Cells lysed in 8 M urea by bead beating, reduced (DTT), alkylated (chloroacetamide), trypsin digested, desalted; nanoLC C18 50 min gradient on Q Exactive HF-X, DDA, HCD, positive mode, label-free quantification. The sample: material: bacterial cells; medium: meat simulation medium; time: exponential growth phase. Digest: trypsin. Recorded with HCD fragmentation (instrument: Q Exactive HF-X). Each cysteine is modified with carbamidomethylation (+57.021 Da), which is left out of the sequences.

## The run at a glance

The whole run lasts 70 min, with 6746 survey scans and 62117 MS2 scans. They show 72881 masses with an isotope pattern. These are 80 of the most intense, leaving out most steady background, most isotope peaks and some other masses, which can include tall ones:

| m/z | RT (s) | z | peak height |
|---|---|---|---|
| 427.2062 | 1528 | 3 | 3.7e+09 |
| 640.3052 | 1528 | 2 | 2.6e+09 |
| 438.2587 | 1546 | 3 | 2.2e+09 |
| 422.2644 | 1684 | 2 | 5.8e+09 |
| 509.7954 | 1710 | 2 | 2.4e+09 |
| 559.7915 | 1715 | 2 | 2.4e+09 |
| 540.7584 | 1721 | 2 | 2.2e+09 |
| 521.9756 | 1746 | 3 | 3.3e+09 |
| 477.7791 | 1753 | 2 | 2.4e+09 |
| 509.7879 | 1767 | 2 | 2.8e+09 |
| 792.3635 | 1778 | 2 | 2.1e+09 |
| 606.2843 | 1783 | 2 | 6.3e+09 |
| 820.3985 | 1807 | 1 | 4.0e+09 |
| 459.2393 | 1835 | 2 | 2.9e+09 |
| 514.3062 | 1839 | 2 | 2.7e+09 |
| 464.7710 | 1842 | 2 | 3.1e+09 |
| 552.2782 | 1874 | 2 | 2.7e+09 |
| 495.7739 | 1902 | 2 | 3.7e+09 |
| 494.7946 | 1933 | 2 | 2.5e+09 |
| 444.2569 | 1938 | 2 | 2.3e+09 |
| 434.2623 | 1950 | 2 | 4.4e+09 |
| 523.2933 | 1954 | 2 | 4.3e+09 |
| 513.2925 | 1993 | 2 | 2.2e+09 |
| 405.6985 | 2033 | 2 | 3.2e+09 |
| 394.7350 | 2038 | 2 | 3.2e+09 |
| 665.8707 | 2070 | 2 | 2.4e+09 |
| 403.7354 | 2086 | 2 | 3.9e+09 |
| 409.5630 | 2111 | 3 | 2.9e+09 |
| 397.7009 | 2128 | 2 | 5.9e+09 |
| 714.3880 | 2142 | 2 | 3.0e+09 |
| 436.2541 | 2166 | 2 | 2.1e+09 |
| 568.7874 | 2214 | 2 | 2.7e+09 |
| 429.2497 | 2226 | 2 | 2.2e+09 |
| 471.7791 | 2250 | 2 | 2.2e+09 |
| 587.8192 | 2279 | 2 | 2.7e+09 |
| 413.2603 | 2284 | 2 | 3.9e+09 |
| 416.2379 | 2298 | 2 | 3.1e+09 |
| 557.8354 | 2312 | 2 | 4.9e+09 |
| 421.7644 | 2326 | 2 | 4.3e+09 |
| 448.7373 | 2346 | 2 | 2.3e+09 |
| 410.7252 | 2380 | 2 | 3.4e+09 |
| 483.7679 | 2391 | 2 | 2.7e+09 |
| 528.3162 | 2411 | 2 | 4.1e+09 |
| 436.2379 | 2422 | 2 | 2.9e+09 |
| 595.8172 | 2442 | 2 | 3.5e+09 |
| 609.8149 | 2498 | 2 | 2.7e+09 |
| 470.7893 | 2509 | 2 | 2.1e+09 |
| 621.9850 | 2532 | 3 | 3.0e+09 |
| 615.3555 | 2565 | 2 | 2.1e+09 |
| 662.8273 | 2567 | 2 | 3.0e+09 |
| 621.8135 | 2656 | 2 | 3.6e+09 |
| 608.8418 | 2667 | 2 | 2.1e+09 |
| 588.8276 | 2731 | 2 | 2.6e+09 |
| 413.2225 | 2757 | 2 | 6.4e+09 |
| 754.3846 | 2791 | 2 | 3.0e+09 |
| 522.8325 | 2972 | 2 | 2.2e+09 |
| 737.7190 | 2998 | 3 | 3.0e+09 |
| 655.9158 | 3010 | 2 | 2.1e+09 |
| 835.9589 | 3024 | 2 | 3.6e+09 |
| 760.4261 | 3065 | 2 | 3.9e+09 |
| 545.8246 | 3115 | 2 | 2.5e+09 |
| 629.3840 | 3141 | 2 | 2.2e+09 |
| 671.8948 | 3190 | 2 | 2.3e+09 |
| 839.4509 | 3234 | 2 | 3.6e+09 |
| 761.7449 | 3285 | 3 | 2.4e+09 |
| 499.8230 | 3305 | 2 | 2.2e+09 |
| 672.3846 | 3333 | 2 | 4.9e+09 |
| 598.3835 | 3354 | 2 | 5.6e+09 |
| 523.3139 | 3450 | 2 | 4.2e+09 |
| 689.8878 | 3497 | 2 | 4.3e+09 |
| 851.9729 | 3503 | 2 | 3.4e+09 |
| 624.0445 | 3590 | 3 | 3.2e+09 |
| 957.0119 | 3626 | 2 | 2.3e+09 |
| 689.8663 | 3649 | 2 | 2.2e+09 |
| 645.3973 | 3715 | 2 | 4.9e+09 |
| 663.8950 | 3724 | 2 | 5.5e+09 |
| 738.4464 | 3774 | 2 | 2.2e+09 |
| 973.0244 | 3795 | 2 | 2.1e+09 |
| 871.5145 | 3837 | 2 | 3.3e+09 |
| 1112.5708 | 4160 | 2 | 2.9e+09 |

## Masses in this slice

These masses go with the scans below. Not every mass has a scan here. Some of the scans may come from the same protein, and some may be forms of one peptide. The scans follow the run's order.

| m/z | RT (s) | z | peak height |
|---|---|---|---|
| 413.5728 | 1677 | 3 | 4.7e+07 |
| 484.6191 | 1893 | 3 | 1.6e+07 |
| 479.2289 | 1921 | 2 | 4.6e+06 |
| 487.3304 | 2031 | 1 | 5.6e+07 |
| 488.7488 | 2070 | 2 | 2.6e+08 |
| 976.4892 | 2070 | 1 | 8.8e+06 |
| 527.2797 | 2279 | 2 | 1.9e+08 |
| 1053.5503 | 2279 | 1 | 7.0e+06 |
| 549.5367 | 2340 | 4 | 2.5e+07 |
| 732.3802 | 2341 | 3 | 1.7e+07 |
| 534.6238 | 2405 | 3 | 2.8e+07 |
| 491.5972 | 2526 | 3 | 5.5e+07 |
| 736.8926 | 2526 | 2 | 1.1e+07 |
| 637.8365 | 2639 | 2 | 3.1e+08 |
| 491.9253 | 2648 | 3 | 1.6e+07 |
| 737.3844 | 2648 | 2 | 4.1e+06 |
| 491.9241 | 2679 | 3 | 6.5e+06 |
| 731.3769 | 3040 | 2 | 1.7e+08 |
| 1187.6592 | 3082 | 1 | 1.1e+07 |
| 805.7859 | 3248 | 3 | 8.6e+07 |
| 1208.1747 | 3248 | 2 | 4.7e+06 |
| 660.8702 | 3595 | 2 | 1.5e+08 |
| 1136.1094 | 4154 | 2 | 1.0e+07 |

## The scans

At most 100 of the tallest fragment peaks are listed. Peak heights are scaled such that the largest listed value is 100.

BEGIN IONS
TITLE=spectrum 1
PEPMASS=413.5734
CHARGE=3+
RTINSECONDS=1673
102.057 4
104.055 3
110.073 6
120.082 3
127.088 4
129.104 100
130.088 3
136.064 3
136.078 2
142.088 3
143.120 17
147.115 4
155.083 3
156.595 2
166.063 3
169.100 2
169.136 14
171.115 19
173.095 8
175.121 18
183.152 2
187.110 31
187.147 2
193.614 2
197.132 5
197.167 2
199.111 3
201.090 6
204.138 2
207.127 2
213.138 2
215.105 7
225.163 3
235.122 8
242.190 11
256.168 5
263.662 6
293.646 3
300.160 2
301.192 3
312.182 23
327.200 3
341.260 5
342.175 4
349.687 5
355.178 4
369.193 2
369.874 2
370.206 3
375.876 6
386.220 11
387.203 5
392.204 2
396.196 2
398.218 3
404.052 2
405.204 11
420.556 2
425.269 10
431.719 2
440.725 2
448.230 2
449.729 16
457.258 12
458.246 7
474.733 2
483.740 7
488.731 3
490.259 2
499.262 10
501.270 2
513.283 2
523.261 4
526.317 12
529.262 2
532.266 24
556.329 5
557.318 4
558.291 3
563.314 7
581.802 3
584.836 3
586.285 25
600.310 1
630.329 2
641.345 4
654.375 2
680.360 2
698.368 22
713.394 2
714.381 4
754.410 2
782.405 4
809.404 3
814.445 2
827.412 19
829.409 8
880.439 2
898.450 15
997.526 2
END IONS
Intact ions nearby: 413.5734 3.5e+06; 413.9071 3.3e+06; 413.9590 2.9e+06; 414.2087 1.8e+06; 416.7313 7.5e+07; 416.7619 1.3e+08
Possible identities:
1) LKVAEGDTIHR (99%)
Protein: DNA-directed RNA polymerase subunit beta' (rpoC, A0A2R7ZTM7)
Assignments: 102.057 (imm. E), 110.073 (imm. H), 156.595 (y(2)^2+), 175.121 (y(1)), 213.138 (y(3)^2+), 225.163 (b(2)-NH3), 242.190 (b(2)), 263.662 (y(4)^2+), 300.160 (int VAE), 312.182 (y(2)), 341.260 (b(3)), 349.687 (y(6)^2+), 375.876 (y(10)^3+), 405.204 (y(7)-H2O^2+), 425.269 (y(3)), 440.725 (y(8)-H2O^2+), 449.729 (y(8)^2+), 490.259 (y(9)-H2O^2+), 499.262 (y(9)^2+), 526.317 (y(4)), 563.314 (y(10)^2+), 641.345 (y(5)), 680.360 (y(6)-H2O), 698.368 (y(6)), 713.394 (b(7)), 809.404 (y(7)-H2O), 814.445 (b(8)), 827.412 (y(7)), 880.439 (y(8)-H2O), 898.450 (y(8)), 997.526 (y(9))
Further peaks fit a co-eluting peptide: RPGSMGPVAPNR (3+, m/z 413.56): 386.220 (y(3)), 398.218 (b(4)), 457.258 (y(4)), 529.262 (b(5)), 556.329 (y(5)), 586.285 (b(6)), 782.405 (b(8))

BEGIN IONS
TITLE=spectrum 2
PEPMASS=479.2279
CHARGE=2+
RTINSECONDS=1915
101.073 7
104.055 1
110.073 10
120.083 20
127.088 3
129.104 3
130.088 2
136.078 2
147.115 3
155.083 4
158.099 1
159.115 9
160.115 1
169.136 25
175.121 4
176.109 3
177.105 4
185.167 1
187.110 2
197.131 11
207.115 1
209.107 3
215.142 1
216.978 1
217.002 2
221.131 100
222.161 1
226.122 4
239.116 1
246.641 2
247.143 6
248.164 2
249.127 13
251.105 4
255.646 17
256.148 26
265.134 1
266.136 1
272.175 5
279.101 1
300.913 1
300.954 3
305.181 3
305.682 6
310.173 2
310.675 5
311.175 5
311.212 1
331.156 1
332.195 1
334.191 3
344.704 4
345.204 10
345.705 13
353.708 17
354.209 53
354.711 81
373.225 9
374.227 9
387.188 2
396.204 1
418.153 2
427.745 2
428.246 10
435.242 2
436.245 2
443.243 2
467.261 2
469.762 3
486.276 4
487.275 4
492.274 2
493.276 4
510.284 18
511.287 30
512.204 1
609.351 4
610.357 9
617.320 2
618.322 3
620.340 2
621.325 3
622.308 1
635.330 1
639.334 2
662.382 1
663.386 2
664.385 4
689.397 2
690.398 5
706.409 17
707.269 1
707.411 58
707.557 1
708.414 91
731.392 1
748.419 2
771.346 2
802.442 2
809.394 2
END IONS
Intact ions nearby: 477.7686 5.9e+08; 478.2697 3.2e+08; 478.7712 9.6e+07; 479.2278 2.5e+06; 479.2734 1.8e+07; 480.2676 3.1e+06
Possible identities: none found

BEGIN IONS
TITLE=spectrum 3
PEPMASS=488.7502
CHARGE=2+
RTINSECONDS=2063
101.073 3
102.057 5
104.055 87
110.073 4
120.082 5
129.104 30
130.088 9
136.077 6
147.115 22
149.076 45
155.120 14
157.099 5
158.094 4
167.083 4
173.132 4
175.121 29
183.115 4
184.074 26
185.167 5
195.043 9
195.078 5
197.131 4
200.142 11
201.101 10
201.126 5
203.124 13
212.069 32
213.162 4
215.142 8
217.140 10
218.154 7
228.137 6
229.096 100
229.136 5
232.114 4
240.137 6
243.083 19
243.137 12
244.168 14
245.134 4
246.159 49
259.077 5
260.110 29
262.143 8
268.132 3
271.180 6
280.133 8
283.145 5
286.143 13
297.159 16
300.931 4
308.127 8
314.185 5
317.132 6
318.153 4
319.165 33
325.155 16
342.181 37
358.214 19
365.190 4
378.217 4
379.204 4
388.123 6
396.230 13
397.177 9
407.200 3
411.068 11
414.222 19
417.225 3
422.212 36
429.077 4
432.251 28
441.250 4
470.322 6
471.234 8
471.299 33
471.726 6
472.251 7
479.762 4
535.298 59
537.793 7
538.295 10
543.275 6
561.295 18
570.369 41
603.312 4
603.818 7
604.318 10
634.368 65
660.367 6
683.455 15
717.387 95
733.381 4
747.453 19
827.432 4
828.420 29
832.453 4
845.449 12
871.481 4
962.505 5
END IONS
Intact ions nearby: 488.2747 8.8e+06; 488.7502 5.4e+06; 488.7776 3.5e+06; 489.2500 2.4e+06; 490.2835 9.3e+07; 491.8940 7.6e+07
Possible identities:
1) MQGVEIGDK (99%)
Protein: DNA-directed RNA polymerase subunit beta' (rpoC, A0A2R7ZTM7)
Assignments: 101.073 (imm. Q), 102.057 (imm. E), 104.055 (imm. M), 129.104 (y(1)-H2O), 130.088 (y(1)-NH3), 147.115 (y(1)), 232.114 (a(2)), 243.083 (b(2)-NH3), 260.110 (b(2)), 262.143 (y(2)), 268.132 (int GVE-H2O), 286.143 (int GVE), 317.132 (b(3)), 319.165 (y(3)), 414.222 (y(8)-H2O^2+), 432.251 (y(4)), 561.295 (y(5)), 660.367 (y(6)), 717.387 (y(7)), 827.432 (y(8)-H2O), 828.420 (y(8)-NH3), 845.449 (y(8))

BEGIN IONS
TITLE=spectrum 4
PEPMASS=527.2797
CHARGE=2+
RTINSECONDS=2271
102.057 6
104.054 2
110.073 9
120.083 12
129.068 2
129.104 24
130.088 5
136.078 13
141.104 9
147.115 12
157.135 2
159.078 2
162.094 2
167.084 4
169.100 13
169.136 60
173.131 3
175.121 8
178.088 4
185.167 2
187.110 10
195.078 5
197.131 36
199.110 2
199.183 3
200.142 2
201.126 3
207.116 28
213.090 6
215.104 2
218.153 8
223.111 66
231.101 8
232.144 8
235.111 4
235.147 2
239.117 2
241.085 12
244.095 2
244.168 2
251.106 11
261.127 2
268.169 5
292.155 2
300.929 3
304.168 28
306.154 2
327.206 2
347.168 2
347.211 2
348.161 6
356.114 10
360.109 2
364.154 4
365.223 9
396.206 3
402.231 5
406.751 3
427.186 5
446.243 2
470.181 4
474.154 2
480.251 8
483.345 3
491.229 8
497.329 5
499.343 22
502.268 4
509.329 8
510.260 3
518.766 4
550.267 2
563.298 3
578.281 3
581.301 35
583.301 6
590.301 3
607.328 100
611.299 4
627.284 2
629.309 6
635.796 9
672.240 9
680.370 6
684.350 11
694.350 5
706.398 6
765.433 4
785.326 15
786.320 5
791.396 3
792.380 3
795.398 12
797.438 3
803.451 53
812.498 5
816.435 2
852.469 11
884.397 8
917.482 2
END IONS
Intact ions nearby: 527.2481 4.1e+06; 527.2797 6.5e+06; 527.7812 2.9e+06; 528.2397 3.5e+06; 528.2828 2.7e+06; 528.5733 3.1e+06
Possible identities:
1) SYPVPYTAR (99%)
Protein: DNA-directed RNA polymerase subunit beta' (rpoC, A0A2R7ZTM7)
Assignments: 136.078 (imm. Y), 175.121 (y(1)), 223.111 (a(2)), 251.106 (b(2)), 304.168 (y(5)^2+), 347.211 (y(3)), 348.161 (b(3)), 402.231 (y(7)^2+), 518.766 (p-NH3^2+), 590.301 (y(5)-NH3), 607.328 (y(5)), 706.398 (y(6)), 803.451 (y(7))
Further peaks fit a co-eluting peptide: EEDVTDFAK (2+, m/z 527.25): 147.115 (y(1)), 218.153 (y(2)), 365.223 (y(3)), 480.251 (y(4)), 581.301 (y(5)), 680.370 (y(6)), 795.398 (y(7))

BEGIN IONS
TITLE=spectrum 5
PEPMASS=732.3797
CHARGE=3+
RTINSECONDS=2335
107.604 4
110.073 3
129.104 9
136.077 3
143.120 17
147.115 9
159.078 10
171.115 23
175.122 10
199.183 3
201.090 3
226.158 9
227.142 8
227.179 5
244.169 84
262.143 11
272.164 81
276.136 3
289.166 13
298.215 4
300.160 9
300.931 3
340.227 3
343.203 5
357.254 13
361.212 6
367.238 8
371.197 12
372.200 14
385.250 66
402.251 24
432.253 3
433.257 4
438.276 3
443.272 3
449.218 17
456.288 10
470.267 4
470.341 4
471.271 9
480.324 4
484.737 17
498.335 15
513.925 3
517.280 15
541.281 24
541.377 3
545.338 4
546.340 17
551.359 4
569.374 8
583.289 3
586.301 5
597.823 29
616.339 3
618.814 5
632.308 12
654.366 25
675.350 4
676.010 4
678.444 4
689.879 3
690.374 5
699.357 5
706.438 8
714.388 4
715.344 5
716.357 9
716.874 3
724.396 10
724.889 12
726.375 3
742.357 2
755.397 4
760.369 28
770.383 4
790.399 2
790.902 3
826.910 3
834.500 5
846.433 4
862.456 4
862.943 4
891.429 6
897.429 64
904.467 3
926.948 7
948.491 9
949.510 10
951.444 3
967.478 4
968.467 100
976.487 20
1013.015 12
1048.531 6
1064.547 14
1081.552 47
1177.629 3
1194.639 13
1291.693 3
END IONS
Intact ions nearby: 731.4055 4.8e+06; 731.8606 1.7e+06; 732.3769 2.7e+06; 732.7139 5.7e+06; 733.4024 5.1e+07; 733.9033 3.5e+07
Possible identities:
1) VAEGDTIHRGEALTEGSIDPK (98%)
Protein: DNA-directed RNA polymerase subunit beta' (rpoC, A0A2R7ZTM7)
Assignments: 110.073 (imm. H), 129.104 (y(1)-H2O), 143.120 (a(2)), 147.115 (y(1)), 171.115 (b(2)), 226.158 (y(2)-H2O), 227.142 (y(2)-NH3), 244.169 (y(2)), 272.164 (a(3)), 300.160 (b(3)), 371.197 (int GEAL), 583.289 (b(11)^2+), 616.339 (y(6)), 618.814 (b(12)^2+), 675.350 (b(13)^2+), 699.357 (y(20)^3+), 716.874 (b(14)-H2O^2+), 726.375 (p-H2O^3+), 755.397 (y(14)^2+), 790.399 (b(15)^2+), 790.902 (b(15)^2+ isotope), 846.433 (y(8)), 948.491 (y(18)^2+), 967.478 (b(19)-H2O^2+), 976.487 (b(19)^2+), 1013.015 (y(19)^2+), 1048.531 (y(20)^2+)

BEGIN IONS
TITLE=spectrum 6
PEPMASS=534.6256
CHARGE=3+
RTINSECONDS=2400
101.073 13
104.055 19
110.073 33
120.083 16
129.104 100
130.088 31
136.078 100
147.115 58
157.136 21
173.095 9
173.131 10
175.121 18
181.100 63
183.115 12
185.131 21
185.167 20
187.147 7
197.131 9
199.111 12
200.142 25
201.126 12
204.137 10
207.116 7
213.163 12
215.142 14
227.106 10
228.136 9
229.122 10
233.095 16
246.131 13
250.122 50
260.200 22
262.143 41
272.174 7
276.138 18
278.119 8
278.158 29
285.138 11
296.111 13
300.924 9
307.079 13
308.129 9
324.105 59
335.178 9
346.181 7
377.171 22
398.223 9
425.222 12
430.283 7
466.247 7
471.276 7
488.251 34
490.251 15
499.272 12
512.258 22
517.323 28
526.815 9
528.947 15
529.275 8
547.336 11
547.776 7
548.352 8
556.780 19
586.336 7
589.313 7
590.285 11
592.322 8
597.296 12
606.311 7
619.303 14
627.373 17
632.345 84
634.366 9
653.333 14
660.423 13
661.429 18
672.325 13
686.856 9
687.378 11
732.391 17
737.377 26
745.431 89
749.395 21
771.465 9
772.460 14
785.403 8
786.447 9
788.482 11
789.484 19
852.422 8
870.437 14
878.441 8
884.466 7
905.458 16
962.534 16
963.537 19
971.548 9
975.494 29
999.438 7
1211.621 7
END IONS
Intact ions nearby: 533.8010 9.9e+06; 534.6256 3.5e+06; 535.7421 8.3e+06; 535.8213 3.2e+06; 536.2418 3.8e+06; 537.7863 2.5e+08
Possible identities:
1) KTIFHPEN(deam)GSVIMK (98%)
Protein: DNA-directed RNA polymerase subunit beta' (rpoC, A0A2R7ZTM7)
Assignments: 104.055 (imm. M), 110.073 (imm. H), 120.083 (imm. F), 129.104 (y(1)-H2O), 130.088 (y(1)-NH3), 147.115 (y(1)), 278.158 (y(2)), 398.223 (int IFH), 488.251 (y(9)^2+), 499.272 (int TIFH), 528.947 (p-NH3^3+), 547.776 (b(10)-H2O^2+), 556.780 (b(10)^2+), 606.311 (b(11)^2+), 627.373 (b(5)), 634.366 (y(6)), 686.856 (y(12)^2+), 737.377 (y(13)^2+), 749.395 (y(7)), 878.441 (y(8)), 975.494 (y(9)), 1211.621 (b(11))

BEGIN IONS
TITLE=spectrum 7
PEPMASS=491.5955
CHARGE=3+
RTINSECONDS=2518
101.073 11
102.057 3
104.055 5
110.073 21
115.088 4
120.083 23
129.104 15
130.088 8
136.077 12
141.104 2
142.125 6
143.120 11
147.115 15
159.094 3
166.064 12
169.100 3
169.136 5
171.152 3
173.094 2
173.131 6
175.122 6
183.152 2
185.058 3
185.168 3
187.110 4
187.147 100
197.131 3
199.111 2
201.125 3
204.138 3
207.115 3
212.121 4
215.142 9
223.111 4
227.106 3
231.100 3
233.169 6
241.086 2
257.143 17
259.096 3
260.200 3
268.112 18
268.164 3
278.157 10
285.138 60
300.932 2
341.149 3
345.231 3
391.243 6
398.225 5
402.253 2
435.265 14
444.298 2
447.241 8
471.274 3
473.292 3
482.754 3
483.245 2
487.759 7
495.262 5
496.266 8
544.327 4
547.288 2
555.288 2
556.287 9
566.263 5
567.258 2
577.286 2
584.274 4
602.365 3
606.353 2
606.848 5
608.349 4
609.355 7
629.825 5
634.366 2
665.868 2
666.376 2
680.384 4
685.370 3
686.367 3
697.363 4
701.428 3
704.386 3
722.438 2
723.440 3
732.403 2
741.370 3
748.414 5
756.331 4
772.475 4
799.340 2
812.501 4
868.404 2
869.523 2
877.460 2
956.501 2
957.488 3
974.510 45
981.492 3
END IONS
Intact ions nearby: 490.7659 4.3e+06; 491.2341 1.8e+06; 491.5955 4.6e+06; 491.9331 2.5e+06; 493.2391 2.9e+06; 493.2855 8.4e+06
Relative to scan 6, the neutral mass is about 129.09 Da lighter. The peaks in common include scan 6's y(1), y(2) and y(6).
Possible identities:
1) TIFHPENGSVIMK (99%)
Protein: DNA-directed RNA polymerase subunit beta' (rpoC, A0A2R7ZTM7)
Assignments: 102.057 (imm. E), 104.055 (imm. M), 110.073 (imm. H), 120.083 (imm. F), 129.104 (y(1)-H2O), 130.088 (y(1)-NH3), 147.115 (y(1)), 169.100 (int SV-H2O), 187.110 (int SV), 187.147 (a(2)), 197.131 (b(2)-H2O), 199.111 (int PE-CO), 215.142 (b(2)), 227.106 (int PE), 257.143 (int FH-CO), 278.157 (y(2)), 285.138 (int FH), 341.149 (int PEN), 391.243 (y(3)), 398.225 (int IFH), 487.759 (y(9)^2+), 547.288 (y(10)-H2O^2+), 556.287 (y(10)^2+), 584.274 (int PENGSV), 629.825 (y(11)^2+), 634.366 (y(6)), 686.367 (y(12)^2+), 748.414 (y(7)), 877.460 (y(8)), 956.501 (y(9)-H2O), 957.488 (y(9)-NH3), 974.510 (y(9))

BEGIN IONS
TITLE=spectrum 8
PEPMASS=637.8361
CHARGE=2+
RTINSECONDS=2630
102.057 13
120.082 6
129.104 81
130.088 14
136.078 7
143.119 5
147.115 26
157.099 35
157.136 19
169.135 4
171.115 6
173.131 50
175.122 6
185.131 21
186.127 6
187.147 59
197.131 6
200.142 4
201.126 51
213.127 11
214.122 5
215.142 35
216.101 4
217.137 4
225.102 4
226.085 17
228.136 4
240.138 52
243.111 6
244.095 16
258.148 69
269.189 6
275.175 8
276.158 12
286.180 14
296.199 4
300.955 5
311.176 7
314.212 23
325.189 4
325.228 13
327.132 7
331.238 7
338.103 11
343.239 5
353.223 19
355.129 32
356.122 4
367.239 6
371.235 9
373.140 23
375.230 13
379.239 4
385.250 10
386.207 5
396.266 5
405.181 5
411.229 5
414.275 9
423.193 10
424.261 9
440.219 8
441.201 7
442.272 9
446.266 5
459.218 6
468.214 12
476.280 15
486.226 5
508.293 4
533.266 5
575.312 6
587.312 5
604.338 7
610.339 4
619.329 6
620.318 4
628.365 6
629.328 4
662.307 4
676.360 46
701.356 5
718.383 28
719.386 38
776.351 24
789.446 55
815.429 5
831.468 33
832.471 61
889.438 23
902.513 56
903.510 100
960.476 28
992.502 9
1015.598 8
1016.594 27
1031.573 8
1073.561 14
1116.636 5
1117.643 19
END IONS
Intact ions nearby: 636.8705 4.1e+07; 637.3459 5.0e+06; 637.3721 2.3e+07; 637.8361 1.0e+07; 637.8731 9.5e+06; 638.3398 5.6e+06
Possible identities:
1) ENEIITEDLAK (99%)
Protein: DNA-directed RNA polymerase subunit beta' (rpoC, A0A2R7ZTM7)
Assignments: 102.057 (a(1)), 129.104 (y(1)-H2O), 130.088 (y(1)-NH3), 147.115 (y(1)), 200.142 (y(2)-H2O), 201.126 (y(2)-NH3), 216.101 (a(2)), 226.085 (b(2)-H2O), 244.095 (b(2)), 314.212 (y(3)-NH3), 331.238 (y(3)), 355.129 (b(3)-H2O), 373.140 (b(3)), 446.266 (y(4)), 459.218 (int ITED), 468.214 (b(4)-H2O), 486.226 (b(4)), 575.312 (y(5)), 629.328 (p-NH3^2+), 676.360 (y(6)), 789.446 (y(7)), 1031.573 (y(9))
Further peaks fit a co-eluting peptide: GVTLALNQTVEK (2+, m/z 636.87): 157.099 (b(2)), 258.148 (b(3)), 276.158 (y(2)), 371.235 (b(4)), 375.230 (y(3)), 442.272 (b(5)), 476.280 (y(4)), 604.338 (y(5)), 718.383 (y(6)), 831.468 (y(7)), 1015.598 (y(9)), 1116.636 (y(10))

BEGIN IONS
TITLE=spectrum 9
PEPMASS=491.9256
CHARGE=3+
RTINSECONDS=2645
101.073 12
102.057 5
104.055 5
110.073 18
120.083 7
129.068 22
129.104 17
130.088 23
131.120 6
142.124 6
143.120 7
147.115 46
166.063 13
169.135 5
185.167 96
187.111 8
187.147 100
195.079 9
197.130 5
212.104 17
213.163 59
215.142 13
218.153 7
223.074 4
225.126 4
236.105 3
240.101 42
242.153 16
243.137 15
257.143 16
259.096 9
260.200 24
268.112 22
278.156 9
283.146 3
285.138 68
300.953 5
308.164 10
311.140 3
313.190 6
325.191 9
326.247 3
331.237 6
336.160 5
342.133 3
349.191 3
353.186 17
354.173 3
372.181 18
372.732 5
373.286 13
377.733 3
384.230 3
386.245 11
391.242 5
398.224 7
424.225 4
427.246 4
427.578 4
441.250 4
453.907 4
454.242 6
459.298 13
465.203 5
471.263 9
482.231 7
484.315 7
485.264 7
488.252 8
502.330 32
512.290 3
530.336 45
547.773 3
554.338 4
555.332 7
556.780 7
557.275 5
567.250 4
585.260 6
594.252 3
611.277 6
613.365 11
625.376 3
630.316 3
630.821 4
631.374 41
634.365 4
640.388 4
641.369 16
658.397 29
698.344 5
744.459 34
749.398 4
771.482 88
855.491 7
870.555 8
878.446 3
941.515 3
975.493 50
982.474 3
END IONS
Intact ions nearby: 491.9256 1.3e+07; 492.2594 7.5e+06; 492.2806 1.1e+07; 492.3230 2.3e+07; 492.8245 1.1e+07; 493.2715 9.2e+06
Compared with scan 7, the neutral mass is about 0.99 Da heavier. The peaks in common include that scan's b(2), y(1), y(2), y(3) and y(6). Moved by the same mass, divided by the ion's charge: scan 7's y(7) to 749.398, y(8) to 878.446, y(9) to 975.493, y(9)^2+ to 488.252, y(10)^2+ to 556.780.
Possible identities:
1) TIFHPEN(deam)GSVIMK (98%)
Protein: DNA-directed RNA polymerase subunit beta' (rpoC, A0A2R7ZTM7)
Assignments: 102.057 (imm. E), 104.055 (imm. M), 110.073 (imm. H), 120.083 (imm. F), 129.104 (y(1)-H2O), 130.088 (y(1)-NH3), 147.115 (y(1)), 187.147 (a(2)), 197.130 (b(2)-H2O), 215.142 (b(2)), 278.156 (y(2)), 342.133 (int PEN(deam)), 391.242 (y(3)), 398.224 (int IFH), 488.252 (y(9)^2+), 547.773 (y(10)-H2O^2+), 556.780 (y(10)^2+), 585.260 (int PEN(deam)GSV), 630.316 (y(11)^2+), 630.821 (y(11)^2+ isotope), 634.365 (y(6)), 749.398 (y(7)), 878.446 (y(8)), 975.493 (y(9))

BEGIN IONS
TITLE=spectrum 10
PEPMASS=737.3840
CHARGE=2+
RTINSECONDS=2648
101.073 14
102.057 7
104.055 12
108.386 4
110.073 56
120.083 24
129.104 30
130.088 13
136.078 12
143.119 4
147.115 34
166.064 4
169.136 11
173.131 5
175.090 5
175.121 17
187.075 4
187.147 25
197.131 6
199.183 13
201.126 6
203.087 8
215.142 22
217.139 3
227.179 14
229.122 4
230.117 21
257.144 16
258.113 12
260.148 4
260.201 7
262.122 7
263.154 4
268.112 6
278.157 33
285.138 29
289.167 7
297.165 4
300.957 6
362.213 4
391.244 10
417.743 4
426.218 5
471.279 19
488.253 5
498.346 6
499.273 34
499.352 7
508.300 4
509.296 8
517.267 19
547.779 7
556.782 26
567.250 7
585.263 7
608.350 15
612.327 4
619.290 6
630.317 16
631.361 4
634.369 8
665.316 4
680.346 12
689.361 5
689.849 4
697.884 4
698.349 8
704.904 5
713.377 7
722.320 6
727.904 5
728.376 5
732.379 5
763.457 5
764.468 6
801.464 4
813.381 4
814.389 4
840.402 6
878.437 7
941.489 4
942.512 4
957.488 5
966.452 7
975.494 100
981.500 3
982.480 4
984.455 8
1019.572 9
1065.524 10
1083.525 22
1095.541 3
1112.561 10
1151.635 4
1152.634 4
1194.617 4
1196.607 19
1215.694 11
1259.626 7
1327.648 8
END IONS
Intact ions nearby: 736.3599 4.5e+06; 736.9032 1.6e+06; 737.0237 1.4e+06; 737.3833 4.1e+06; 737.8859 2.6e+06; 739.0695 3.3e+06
The same neutral mass as scan 9, in a different charge state and at about the same time. Shared peaks include that scan's y(2), y(3), y(6), y(8), y(9), y(9)^2+, y(10)^2+ and y(11)^2+.
Possible identities:
1) TIFHPEN(deam)GSVIMK (98%)
Protein: DNA-directed RNA polymerase subunit beta' (rpoC, A0A2R7ZTM7)
Assignments: 102.057 (imm. E), 104.055 (imm. M), 110.073 (imm. H), 120.083 (imm. F), 129.104 (y(1)-H2O), 130.088 (y(1)-NH3), 147.115 (y(1)), 187.147 (a(2)), 197.131 (b(2)-H2O), 215.142 (b(2)), 257.144 (int FH-CO), 260.148 (y(2)-H2O), 278.157 (y(2)), 285.138 (int FH), 362.213 (b(3)), 391.244 (y(3)), 471.279 (a(4)), 488.253 (y(9)^2+), 499.273 (b(4)), 547.779 (y(10)-H2O^2+), 556.782 (y(10)^2+), 585.263 (int PEN(deam)GSV), 630.317 (y(11)^2+), 634.369 (y(6)), 728.376 (p-H2O^2+), 840.402 (b(7)), 878.437 (y(8)), 957.488 (y(9)-H2O), 966.452 (b(9)-H2O), 975.494 (y(9)), 984.455 (b(9)), 1065.524 (b(10)-H2O), 1083.525 (b(10)), 1112.561 (y(10)), 1196.607 (b(11)), 1259.626 (y(11)), 1327.648 (b(12))

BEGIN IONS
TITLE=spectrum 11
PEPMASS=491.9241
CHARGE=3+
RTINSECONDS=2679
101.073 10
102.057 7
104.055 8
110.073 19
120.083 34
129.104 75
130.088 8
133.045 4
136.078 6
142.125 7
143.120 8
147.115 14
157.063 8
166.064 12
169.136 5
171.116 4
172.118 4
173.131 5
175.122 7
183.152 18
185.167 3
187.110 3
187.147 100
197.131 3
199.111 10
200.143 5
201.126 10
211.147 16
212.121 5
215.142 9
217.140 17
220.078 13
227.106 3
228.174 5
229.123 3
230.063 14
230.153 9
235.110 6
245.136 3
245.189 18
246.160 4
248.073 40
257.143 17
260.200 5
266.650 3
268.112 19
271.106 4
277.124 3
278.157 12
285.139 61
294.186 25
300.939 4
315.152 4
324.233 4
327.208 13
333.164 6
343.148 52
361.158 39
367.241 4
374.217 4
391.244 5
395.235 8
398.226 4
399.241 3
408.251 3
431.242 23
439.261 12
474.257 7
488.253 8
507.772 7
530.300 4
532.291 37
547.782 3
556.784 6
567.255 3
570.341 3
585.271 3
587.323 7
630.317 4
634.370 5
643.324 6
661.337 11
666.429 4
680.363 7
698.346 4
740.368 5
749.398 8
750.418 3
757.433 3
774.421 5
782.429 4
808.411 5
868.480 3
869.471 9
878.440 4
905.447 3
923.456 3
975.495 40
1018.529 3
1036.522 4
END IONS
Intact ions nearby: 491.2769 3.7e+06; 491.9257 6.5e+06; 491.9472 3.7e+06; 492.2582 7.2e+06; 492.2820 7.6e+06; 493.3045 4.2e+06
Same neutral mass as scan 10, at another charge. The peaks in common include scan 10's y(2), y(3), y(6), y(8), y(9), y(9)^2+, y(10)^2+ and y(11)^2+.
Possible identities:
1) TIFHPEN(deam)GSVIMK (98%)
Protein: DNA-directed RNA polymerase subunit beta' (rpoC, A0A2R7ZTM7)
Assignments: 102.057 (imm. E), 104.055 (imm. M), 110.073 (imm. H), 120.083 (imm. F), 129.104 (y(1)-H2O), 130.088 (y(1)-NH3), 147.115 (y(1)), 187.147 (a(2)), 197.131 (b(2)-H2O), 215.142 (b(2)), 278.157 (y(2)), 374.217 (y(3)-NH3), 391.244 (y(3)), 398.226 (int IFH), 431.242 (int SVIM), 488.253 (y(9)^2+), 547.782 (y(10)-H2O^2+), 556.784 (y(10)^2+), 630.317 (y(11)^2+), 634.370 (y(6)), 749.398 (y(7)), 878.440 (y(8)), 975.495 (y(9))

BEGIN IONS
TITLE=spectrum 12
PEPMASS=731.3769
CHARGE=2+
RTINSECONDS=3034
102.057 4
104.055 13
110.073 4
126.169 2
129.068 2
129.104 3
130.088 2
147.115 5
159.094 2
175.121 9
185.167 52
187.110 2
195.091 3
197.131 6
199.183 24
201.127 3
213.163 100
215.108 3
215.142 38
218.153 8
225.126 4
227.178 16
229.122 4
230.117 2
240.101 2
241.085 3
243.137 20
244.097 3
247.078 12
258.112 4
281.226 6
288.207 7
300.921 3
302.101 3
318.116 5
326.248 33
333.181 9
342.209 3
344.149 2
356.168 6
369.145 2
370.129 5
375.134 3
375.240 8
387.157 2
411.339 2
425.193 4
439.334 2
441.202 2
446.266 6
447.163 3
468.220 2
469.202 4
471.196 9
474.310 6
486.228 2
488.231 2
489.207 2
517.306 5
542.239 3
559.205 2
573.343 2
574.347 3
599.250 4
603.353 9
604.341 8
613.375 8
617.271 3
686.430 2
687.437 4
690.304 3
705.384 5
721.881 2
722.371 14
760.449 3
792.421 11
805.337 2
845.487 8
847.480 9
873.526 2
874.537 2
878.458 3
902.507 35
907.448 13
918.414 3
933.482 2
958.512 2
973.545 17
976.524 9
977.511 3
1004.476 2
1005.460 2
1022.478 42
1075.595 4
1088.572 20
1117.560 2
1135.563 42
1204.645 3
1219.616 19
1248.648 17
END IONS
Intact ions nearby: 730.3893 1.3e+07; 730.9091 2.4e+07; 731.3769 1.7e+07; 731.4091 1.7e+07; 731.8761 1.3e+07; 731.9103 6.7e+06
Possible identities:
1) EIMDAGIEEVSIR (99%)
Protein: DNA-directed RNA polymerase subunit beta' (rpoC, A0A2R7ZTM7)
Assignments: 102.057 (a(1)), 104.055 (imm. M), 175.121 (y(1)), 215.142 (a(2)), 225.126 (b(2)-H2O), 243.137 (b(2)), 244.097 (int DAG), 288.207 (y(2)), 318.116 (int MDA), 356.168 (b(3)-H2O), 375.240 (y(3)), 471.196 (b(4)-H2O), 474.310 (y(4)), 489.207 (b(4)), 542.239 (b(5)-H2O), 603.353 (y(5)), 617.271 (b(6)), 722.371 (p-H2O^2+), 845.487 (y(7)), 902.507 (y(8)), 973.545 (y(9)), 1088.572 (y(10)), 1219.616 (y(11))
Further peaks fit a co-eluting peptide: VLILDDSTSALDAK (2+, m/z 730.91): 147.115 (y(1)), 213.163 (b(2)), 218.153 (y(2)), 326.248 (b(3)), 333.181 (y(3)), 439.334 (b(4)), 446.266 (y(4)), 517.306 (y(5)), 604.341 (y(6)), 705.384 (y(7)), 792.421 (y(8)), 907.448 (y(9)), 1022.478 (y(10)), 1135.563 (y(11)), 1248.648 (y(12))

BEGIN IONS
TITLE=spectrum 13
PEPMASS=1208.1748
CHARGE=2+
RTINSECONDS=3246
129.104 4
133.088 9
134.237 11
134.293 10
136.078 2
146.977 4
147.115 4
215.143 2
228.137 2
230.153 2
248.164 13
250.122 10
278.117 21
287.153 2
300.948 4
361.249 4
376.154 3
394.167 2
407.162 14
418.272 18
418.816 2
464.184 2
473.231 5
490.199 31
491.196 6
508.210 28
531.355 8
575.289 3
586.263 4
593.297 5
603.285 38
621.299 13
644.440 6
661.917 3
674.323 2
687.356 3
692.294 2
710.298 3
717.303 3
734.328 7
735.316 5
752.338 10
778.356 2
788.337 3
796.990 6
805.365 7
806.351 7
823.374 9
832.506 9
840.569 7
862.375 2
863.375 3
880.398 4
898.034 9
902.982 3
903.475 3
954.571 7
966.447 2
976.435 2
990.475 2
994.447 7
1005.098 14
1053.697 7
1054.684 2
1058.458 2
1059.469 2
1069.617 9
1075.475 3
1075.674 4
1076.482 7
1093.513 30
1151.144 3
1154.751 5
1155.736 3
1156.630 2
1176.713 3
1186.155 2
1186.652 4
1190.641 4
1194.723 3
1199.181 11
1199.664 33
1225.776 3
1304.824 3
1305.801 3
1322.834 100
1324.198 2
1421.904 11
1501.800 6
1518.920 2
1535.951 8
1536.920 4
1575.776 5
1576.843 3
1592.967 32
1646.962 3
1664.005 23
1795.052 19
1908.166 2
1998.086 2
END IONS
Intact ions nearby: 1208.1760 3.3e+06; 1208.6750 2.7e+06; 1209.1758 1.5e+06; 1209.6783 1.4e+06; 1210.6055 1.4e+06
Possible identities:
1) NYETIMAGNVPATGRPVLLGITK (99%)
Protein: DNA-directed RNA polymerase subunit beta' (rpoC, A0A2R7ZTM7)
Assignments: 129.104 (y(1)-H2O), 136.078 (imm. Y), 147.115 (y(1)), 215.143 (int TI), 230.153 (y(2)-H2O), 248.164 (y(2)), 250.122 (a(2)), 278.117 (b(2)), 361.249 (y(3)), 376.154 (int YET-H2O), 394.167 (int YET), 407.162 (b(3)), 418.272 (y(4)), 490.199 (b(4)-H2O), 508.210 (b(4)), 531.355 (y(5)), 593.297 (a(5)), 603.285 (b(5)-H2O), 621.299 (b(5)), 644.440 (y(6)), 661.917 (y(13)^2+), 734.328 (b(6)-H2O), 735.316 (b(6)-NH3), 752.338 (b(6)), 796.990 (y(16)^2+), 805.365 (b(7)-H2O), 806.351 (b(7)-NH3), 823.374 (b(7)), 832.506 (y(17)^2+), 840.569 (y(8)), 863.375 (b(8)-NH3), 880.398 (b(8)), 898.034 (y(18)^2+), 954.571 (y(19)^2+), 966.447 (a(9)), 976.435 (b(9)-H2O), 994.447 (b(9)), 1005.098 (y(20)^2+), 1053.697 (y(10)), 1069.617 (y(21)^2+), 1076.482 (b(10)-NH3), 1093.513 (b(10)), 1151.144 (y(22)^2+), 1154.751 (y(11)), 1199.181 (p-H2O^2+), 1199.664 (p-NH3^2+), 1225.776 (y(12)), 1304.824 (y(13)-H2O), 1305.801 (y(13)-NH3), 1322.834 (y(13)), 1421.904 (y(14)), 1518.920 (y(15)-NH3), 1535.951 (y(15)), 1575.776 (b(15)), 1592.967 (y(16)), 1646.962 (y(17)-NH3), 1664.005 (y(17)), 1795.052 (y(18)), 1998.086 (b(19))

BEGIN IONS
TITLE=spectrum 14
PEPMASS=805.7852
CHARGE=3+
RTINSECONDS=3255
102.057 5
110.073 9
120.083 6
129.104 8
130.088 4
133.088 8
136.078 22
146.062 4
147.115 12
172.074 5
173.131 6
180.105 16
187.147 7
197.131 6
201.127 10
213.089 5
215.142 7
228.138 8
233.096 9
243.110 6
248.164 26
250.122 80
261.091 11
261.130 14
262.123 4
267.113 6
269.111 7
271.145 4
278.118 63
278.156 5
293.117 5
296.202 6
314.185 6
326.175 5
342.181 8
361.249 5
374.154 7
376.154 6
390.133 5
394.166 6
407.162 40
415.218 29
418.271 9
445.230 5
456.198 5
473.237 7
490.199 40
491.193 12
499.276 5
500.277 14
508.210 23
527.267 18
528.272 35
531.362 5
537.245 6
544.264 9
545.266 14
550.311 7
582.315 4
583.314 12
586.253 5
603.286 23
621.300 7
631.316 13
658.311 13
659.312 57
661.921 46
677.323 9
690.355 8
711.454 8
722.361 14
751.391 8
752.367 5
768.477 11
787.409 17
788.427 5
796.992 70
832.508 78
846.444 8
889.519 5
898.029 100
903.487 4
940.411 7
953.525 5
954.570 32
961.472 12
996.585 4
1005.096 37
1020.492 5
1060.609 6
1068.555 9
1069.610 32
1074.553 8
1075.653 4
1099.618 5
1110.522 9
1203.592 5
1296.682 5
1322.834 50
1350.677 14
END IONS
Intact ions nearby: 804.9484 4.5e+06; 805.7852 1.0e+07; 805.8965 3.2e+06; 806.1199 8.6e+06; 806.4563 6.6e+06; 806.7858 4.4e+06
Same neutral mass as scan 13, in a different charge state and at about the same time. The peaks in common include scan 13's y(13), y(13)^2+, y(16)^2+, y(17)^2+, y(18)^2+, y(19)^2+, y(20)^2+ and y(21)^2+.
Possible identities:
1) NYETIMAGNVPATGRPVLLGITK (99%)
Protein: DNA-directed RNA polymerase subunit beta' (rpoC, A0A2R7ZTM7)
Assignments: 102.057 (imm. E), 129.104 (y(1)-H2O), 130.088 (y(1)-NH3), 136.078 (imm. Y), 147.115 (y(1)), 172.074 (int GN), 187.147 (int TI-CO), 197.131 (int VP), 201.127 (y(4)-NH3^2+), 215.142 (int TI), 243.110 (int AGN), 248.164 (y(2)), 250.122 (a(2)), 261.091 (b(2)-NH3), 271.145 (int GNV), 278.118 (b(2)), 293.117 (int YE), 342.181 (int AGNV), 361.249 (y(3)), 374.154 (int MAGN), 376.154 (int YET-H2O), 390.133 (b(3)-NH3), 394.166 (int YET), 407.162 (b(3)), 418.271 (y(4)), 490.199 (b(4)-H2O), 508.210 (b(4)), 531.362 (y(5)), 603.286 (b(5)-H2O), 621.300 (b(5)), 661.921 (y(13)^2+), 711.454 (y(14)^2+), 768.477 (y(15)^2+), 796.992 (y(16)^2+), 832.508 (y(17)^2+), 889.519 (y(18)-NH3^2+), 898.029 (y(18)^2+), 954.570 (y(19)^2+), 996.585 (y(20)-NH3^2+), 1005.096 (y(20)^2+), 1060.609 (y(21)-H2O^2+), 1069.610 (y(21)^2+), 1322.834 (y(13))
Further peaks fit a co-eluting peptide: IM(ox)FEIDGVSEEVAR (2+, m/z 805.90): 261.130 (b(2)), 537.245 (b(4)), 690.355 (y(6)), 846.444 (y(8)), 961.472 (y(9)), 1074.553 (y(10)), 1350.677 (y(12))

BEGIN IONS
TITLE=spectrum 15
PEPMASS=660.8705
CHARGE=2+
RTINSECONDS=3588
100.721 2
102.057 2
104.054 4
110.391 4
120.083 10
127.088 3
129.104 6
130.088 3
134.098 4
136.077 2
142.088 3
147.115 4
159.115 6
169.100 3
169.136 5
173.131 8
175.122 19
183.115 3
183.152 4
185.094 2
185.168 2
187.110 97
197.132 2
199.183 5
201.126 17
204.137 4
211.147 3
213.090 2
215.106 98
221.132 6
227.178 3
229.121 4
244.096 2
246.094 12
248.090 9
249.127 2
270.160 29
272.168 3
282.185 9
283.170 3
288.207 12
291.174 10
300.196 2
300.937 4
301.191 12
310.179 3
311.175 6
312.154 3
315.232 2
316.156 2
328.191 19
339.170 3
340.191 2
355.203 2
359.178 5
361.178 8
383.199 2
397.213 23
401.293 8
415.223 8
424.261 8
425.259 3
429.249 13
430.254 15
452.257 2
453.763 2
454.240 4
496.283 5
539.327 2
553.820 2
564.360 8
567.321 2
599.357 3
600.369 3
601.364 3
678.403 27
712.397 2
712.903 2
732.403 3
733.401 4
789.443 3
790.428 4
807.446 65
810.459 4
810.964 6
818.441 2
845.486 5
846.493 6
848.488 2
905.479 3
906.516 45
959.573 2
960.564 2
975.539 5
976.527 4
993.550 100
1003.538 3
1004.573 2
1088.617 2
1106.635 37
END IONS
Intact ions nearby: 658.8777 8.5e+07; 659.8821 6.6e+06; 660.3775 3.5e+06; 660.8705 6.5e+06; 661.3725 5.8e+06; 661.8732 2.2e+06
Possible identities:
1) DVLSVENYLLR (99%)
Protein: DNA-directed RNA polymerase subunit beta' (rpoC, A0A2R7ZTM7)
Assignments: 102.057 (imm. E), 136.077 (imm. Y), 173.131 (int LS-CO), 175.122 (y(1)), 183.115 (int LS-H2O), 187.110 (a(2)), 199.183 (int LL-CO), 201.126 (int LS), 215.106 (b(2)), 227.178 (int LL), 229.121 (int VE), 244.096 (int EN), 288.207 (y(2)), 300.196 (a(3)), 310.179 (b(3)-H2O), 316.156 (int SVE), 328.191 (b(3)), 397.213 (b(4)-H2O), 401.293 (y(3)), 415.223 (b(4)), 453.763 (y(7)^2+), 496.283 (b(5)-H2O), 553.820 (y(9)^2+), 564.360 (y(4)), 678.403 (y(5)), 789.443 (y(6)-H2O), 790.428 (y(6)-NH3), 807.446 (y(6)), 906.516 (y(7)), 975.539 (y(8)-H2O), 976.527 (y(8)-NH3), 993.550 (y(8)), 1088.617 (y(9)-H2O), 1106.635 (y(9))

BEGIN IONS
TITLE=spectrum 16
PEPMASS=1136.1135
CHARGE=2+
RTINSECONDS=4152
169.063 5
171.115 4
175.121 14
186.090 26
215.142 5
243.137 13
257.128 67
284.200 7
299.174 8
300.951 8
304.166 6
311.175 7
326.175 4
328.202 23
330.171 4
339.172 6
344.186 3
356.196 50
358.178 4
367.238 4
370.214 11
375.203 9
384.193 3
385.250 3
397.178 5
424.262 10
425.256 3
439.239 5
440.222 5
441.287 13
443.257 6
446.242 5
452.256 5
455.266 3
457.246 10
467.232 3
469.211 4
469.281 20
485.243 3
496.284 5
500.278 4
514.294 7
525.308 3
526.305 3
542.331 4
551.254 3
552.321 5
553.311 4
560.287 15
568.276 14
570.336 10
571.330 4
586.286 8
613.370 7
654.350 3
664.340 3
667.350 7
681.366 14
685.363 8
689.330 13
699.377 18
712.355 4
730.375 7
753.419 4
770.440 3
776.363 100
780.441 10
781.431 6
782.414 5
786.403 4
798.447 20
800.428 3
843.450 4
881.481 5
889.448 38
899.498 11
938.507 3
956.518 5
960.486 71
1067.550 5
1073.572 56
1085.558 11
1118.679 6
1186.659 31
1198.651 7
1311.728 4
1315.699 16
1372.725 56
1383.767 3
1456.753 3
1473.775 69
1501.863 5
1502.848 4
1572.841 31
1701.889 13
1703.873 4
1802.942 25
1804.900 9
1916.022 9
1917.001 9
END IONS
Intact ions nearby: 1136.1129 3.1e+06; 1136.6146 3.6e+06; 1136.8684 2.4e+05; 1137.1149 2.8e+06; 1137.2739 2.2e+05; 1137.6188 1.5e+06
Possible identities:
1) GQAVITEVTGEIIAISENAAER (99%)
Protein: DNA-directed RNA polymerase subunit beta' (rpoC, A0A2R7ZTM7)
Assignments: 169.063 (b(2)-NH3), 171.115 (int AV), 175.121 (y(1)), 186.090 (b(2)), 215.142 (int IT), 243.137 (int EI), 257.128 (b(3)), 284.200 (int AVI), 299.174 (int QAV), 304.166 (y(2)), 326.175 (int ITE-H2O), 328.202 (a(4)), 330.171 (int TEV), 339.172 (b(4)-NH3), 344.186 (int ITE), 356.196 (b(4)), 358.178 (y(3)-NH3), 375.203 (y(3)), 385.250 (int AVIT), 441.287 (a(5)), 443.257 (int VITE), 446.242 (y(4)), 452.256 (b(5)-NH3), 469.281 (b(5)), 552.321 (b(6)-H2O), 560.287 (y(5)), 570.336 (b(6)), 681.366 (b(7)-H2O), 689.330 (y(6)), 699.377 (b(7)), 776.363 (y(7)), 780.441 (b(8)-H2O), 798.447 (b(8)), 881.481 (b(9)-H2O), 889.448 (y(8)), 899.498 (b(9)), 938.507 (b(10)-H2O), 956.518 (b(10)), 960.486 (y(9)), 1067.550 (b(11)-H2O), 1073.572 (y(10)), 1085.558 (b(11)), 1186.659 (y(11)), 1198.651 (b(12)), 1311.728 (b(13)), 1315.699 (y(12)), 1372.725 (y(13)), 1456.753 (y(14)-NH3), 1473.775 (y(14)), 1572.841 (y(15)), 1701.889 (y(16)), 1802.942 (y(17)), 1916.022 (y(18))

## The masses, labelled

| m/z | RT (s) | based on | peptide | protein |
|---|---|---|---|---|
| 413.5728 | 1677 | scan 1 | LKVAEGDTIHR | rpoC |
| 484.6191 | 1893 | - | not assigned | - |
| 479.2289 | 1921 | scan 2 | not assigned | - |
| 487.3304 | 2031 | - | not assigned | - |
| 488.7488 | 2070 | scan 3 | MQGVEIGDK | rpoC |
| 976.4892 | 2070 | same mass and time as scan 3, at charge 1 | MQGVEIGDK | rpoC |
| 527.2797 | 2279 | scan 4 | SYPVPYTAR | rpoC |
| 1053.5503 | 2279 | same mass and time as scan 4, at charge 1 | SYPVPYTAR | rpoC |
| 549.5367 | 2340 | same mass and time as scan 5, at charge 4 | VAEGDTIHRGEALTEGSIDPK | rpoC |
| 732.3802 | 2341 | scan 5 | VAEGDTIHRGEALTEGSIDPK | rpoC |
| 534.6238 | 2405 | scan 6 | KTIFHPEN(deam)GSVIMK | rpoC |
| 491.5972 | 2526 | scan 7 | TIFHPENGSVIMK | rpoC |
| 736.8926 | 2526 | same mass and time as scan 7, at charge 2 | TIFHPENGSVIMK | rpoC |
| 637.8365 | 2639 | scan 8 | ENEIITEDLAK | rpoC |
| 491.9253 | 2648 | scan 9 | TIFHPEN(deam)GSVIMK | rpoC |
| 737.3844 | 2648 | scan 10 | TIFHPEN(deam)GSVIMK | rpoC |
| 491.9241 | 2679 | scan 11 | TIFHPEN(deam)GSVIMK | rpoC |
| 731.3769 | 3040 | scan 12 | EIMDAGIEEVSIR | rpoC |
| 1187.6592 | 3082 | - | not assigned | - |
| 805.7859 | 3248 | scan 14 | NYETIMAGNVPATGRPVLLGITK | rpoC |
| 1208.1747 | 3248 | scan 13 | NYETIMAGNVPATGRPVLLGITK | rpoC |
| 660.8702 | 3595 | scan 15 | DVLSVENYLLR | rpoC |
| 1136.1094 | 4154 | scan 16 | GQAVITEVTGEIIAISENAAER | rpoC |

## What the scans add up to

- Scans 1, 3, 4, 5, 6, 7, 8, 9, 10, 11, 12, 13, 14, 15 and 16: 11 peptides of DNA-directed RNA polymerase subunit beta' (rpoC, A0A2R7ZTM7). These scans cover residues 850-887, 967-988, 1002-1033, 1040-1050, 1058-1066 and 1104-1126 of its 1209 residues.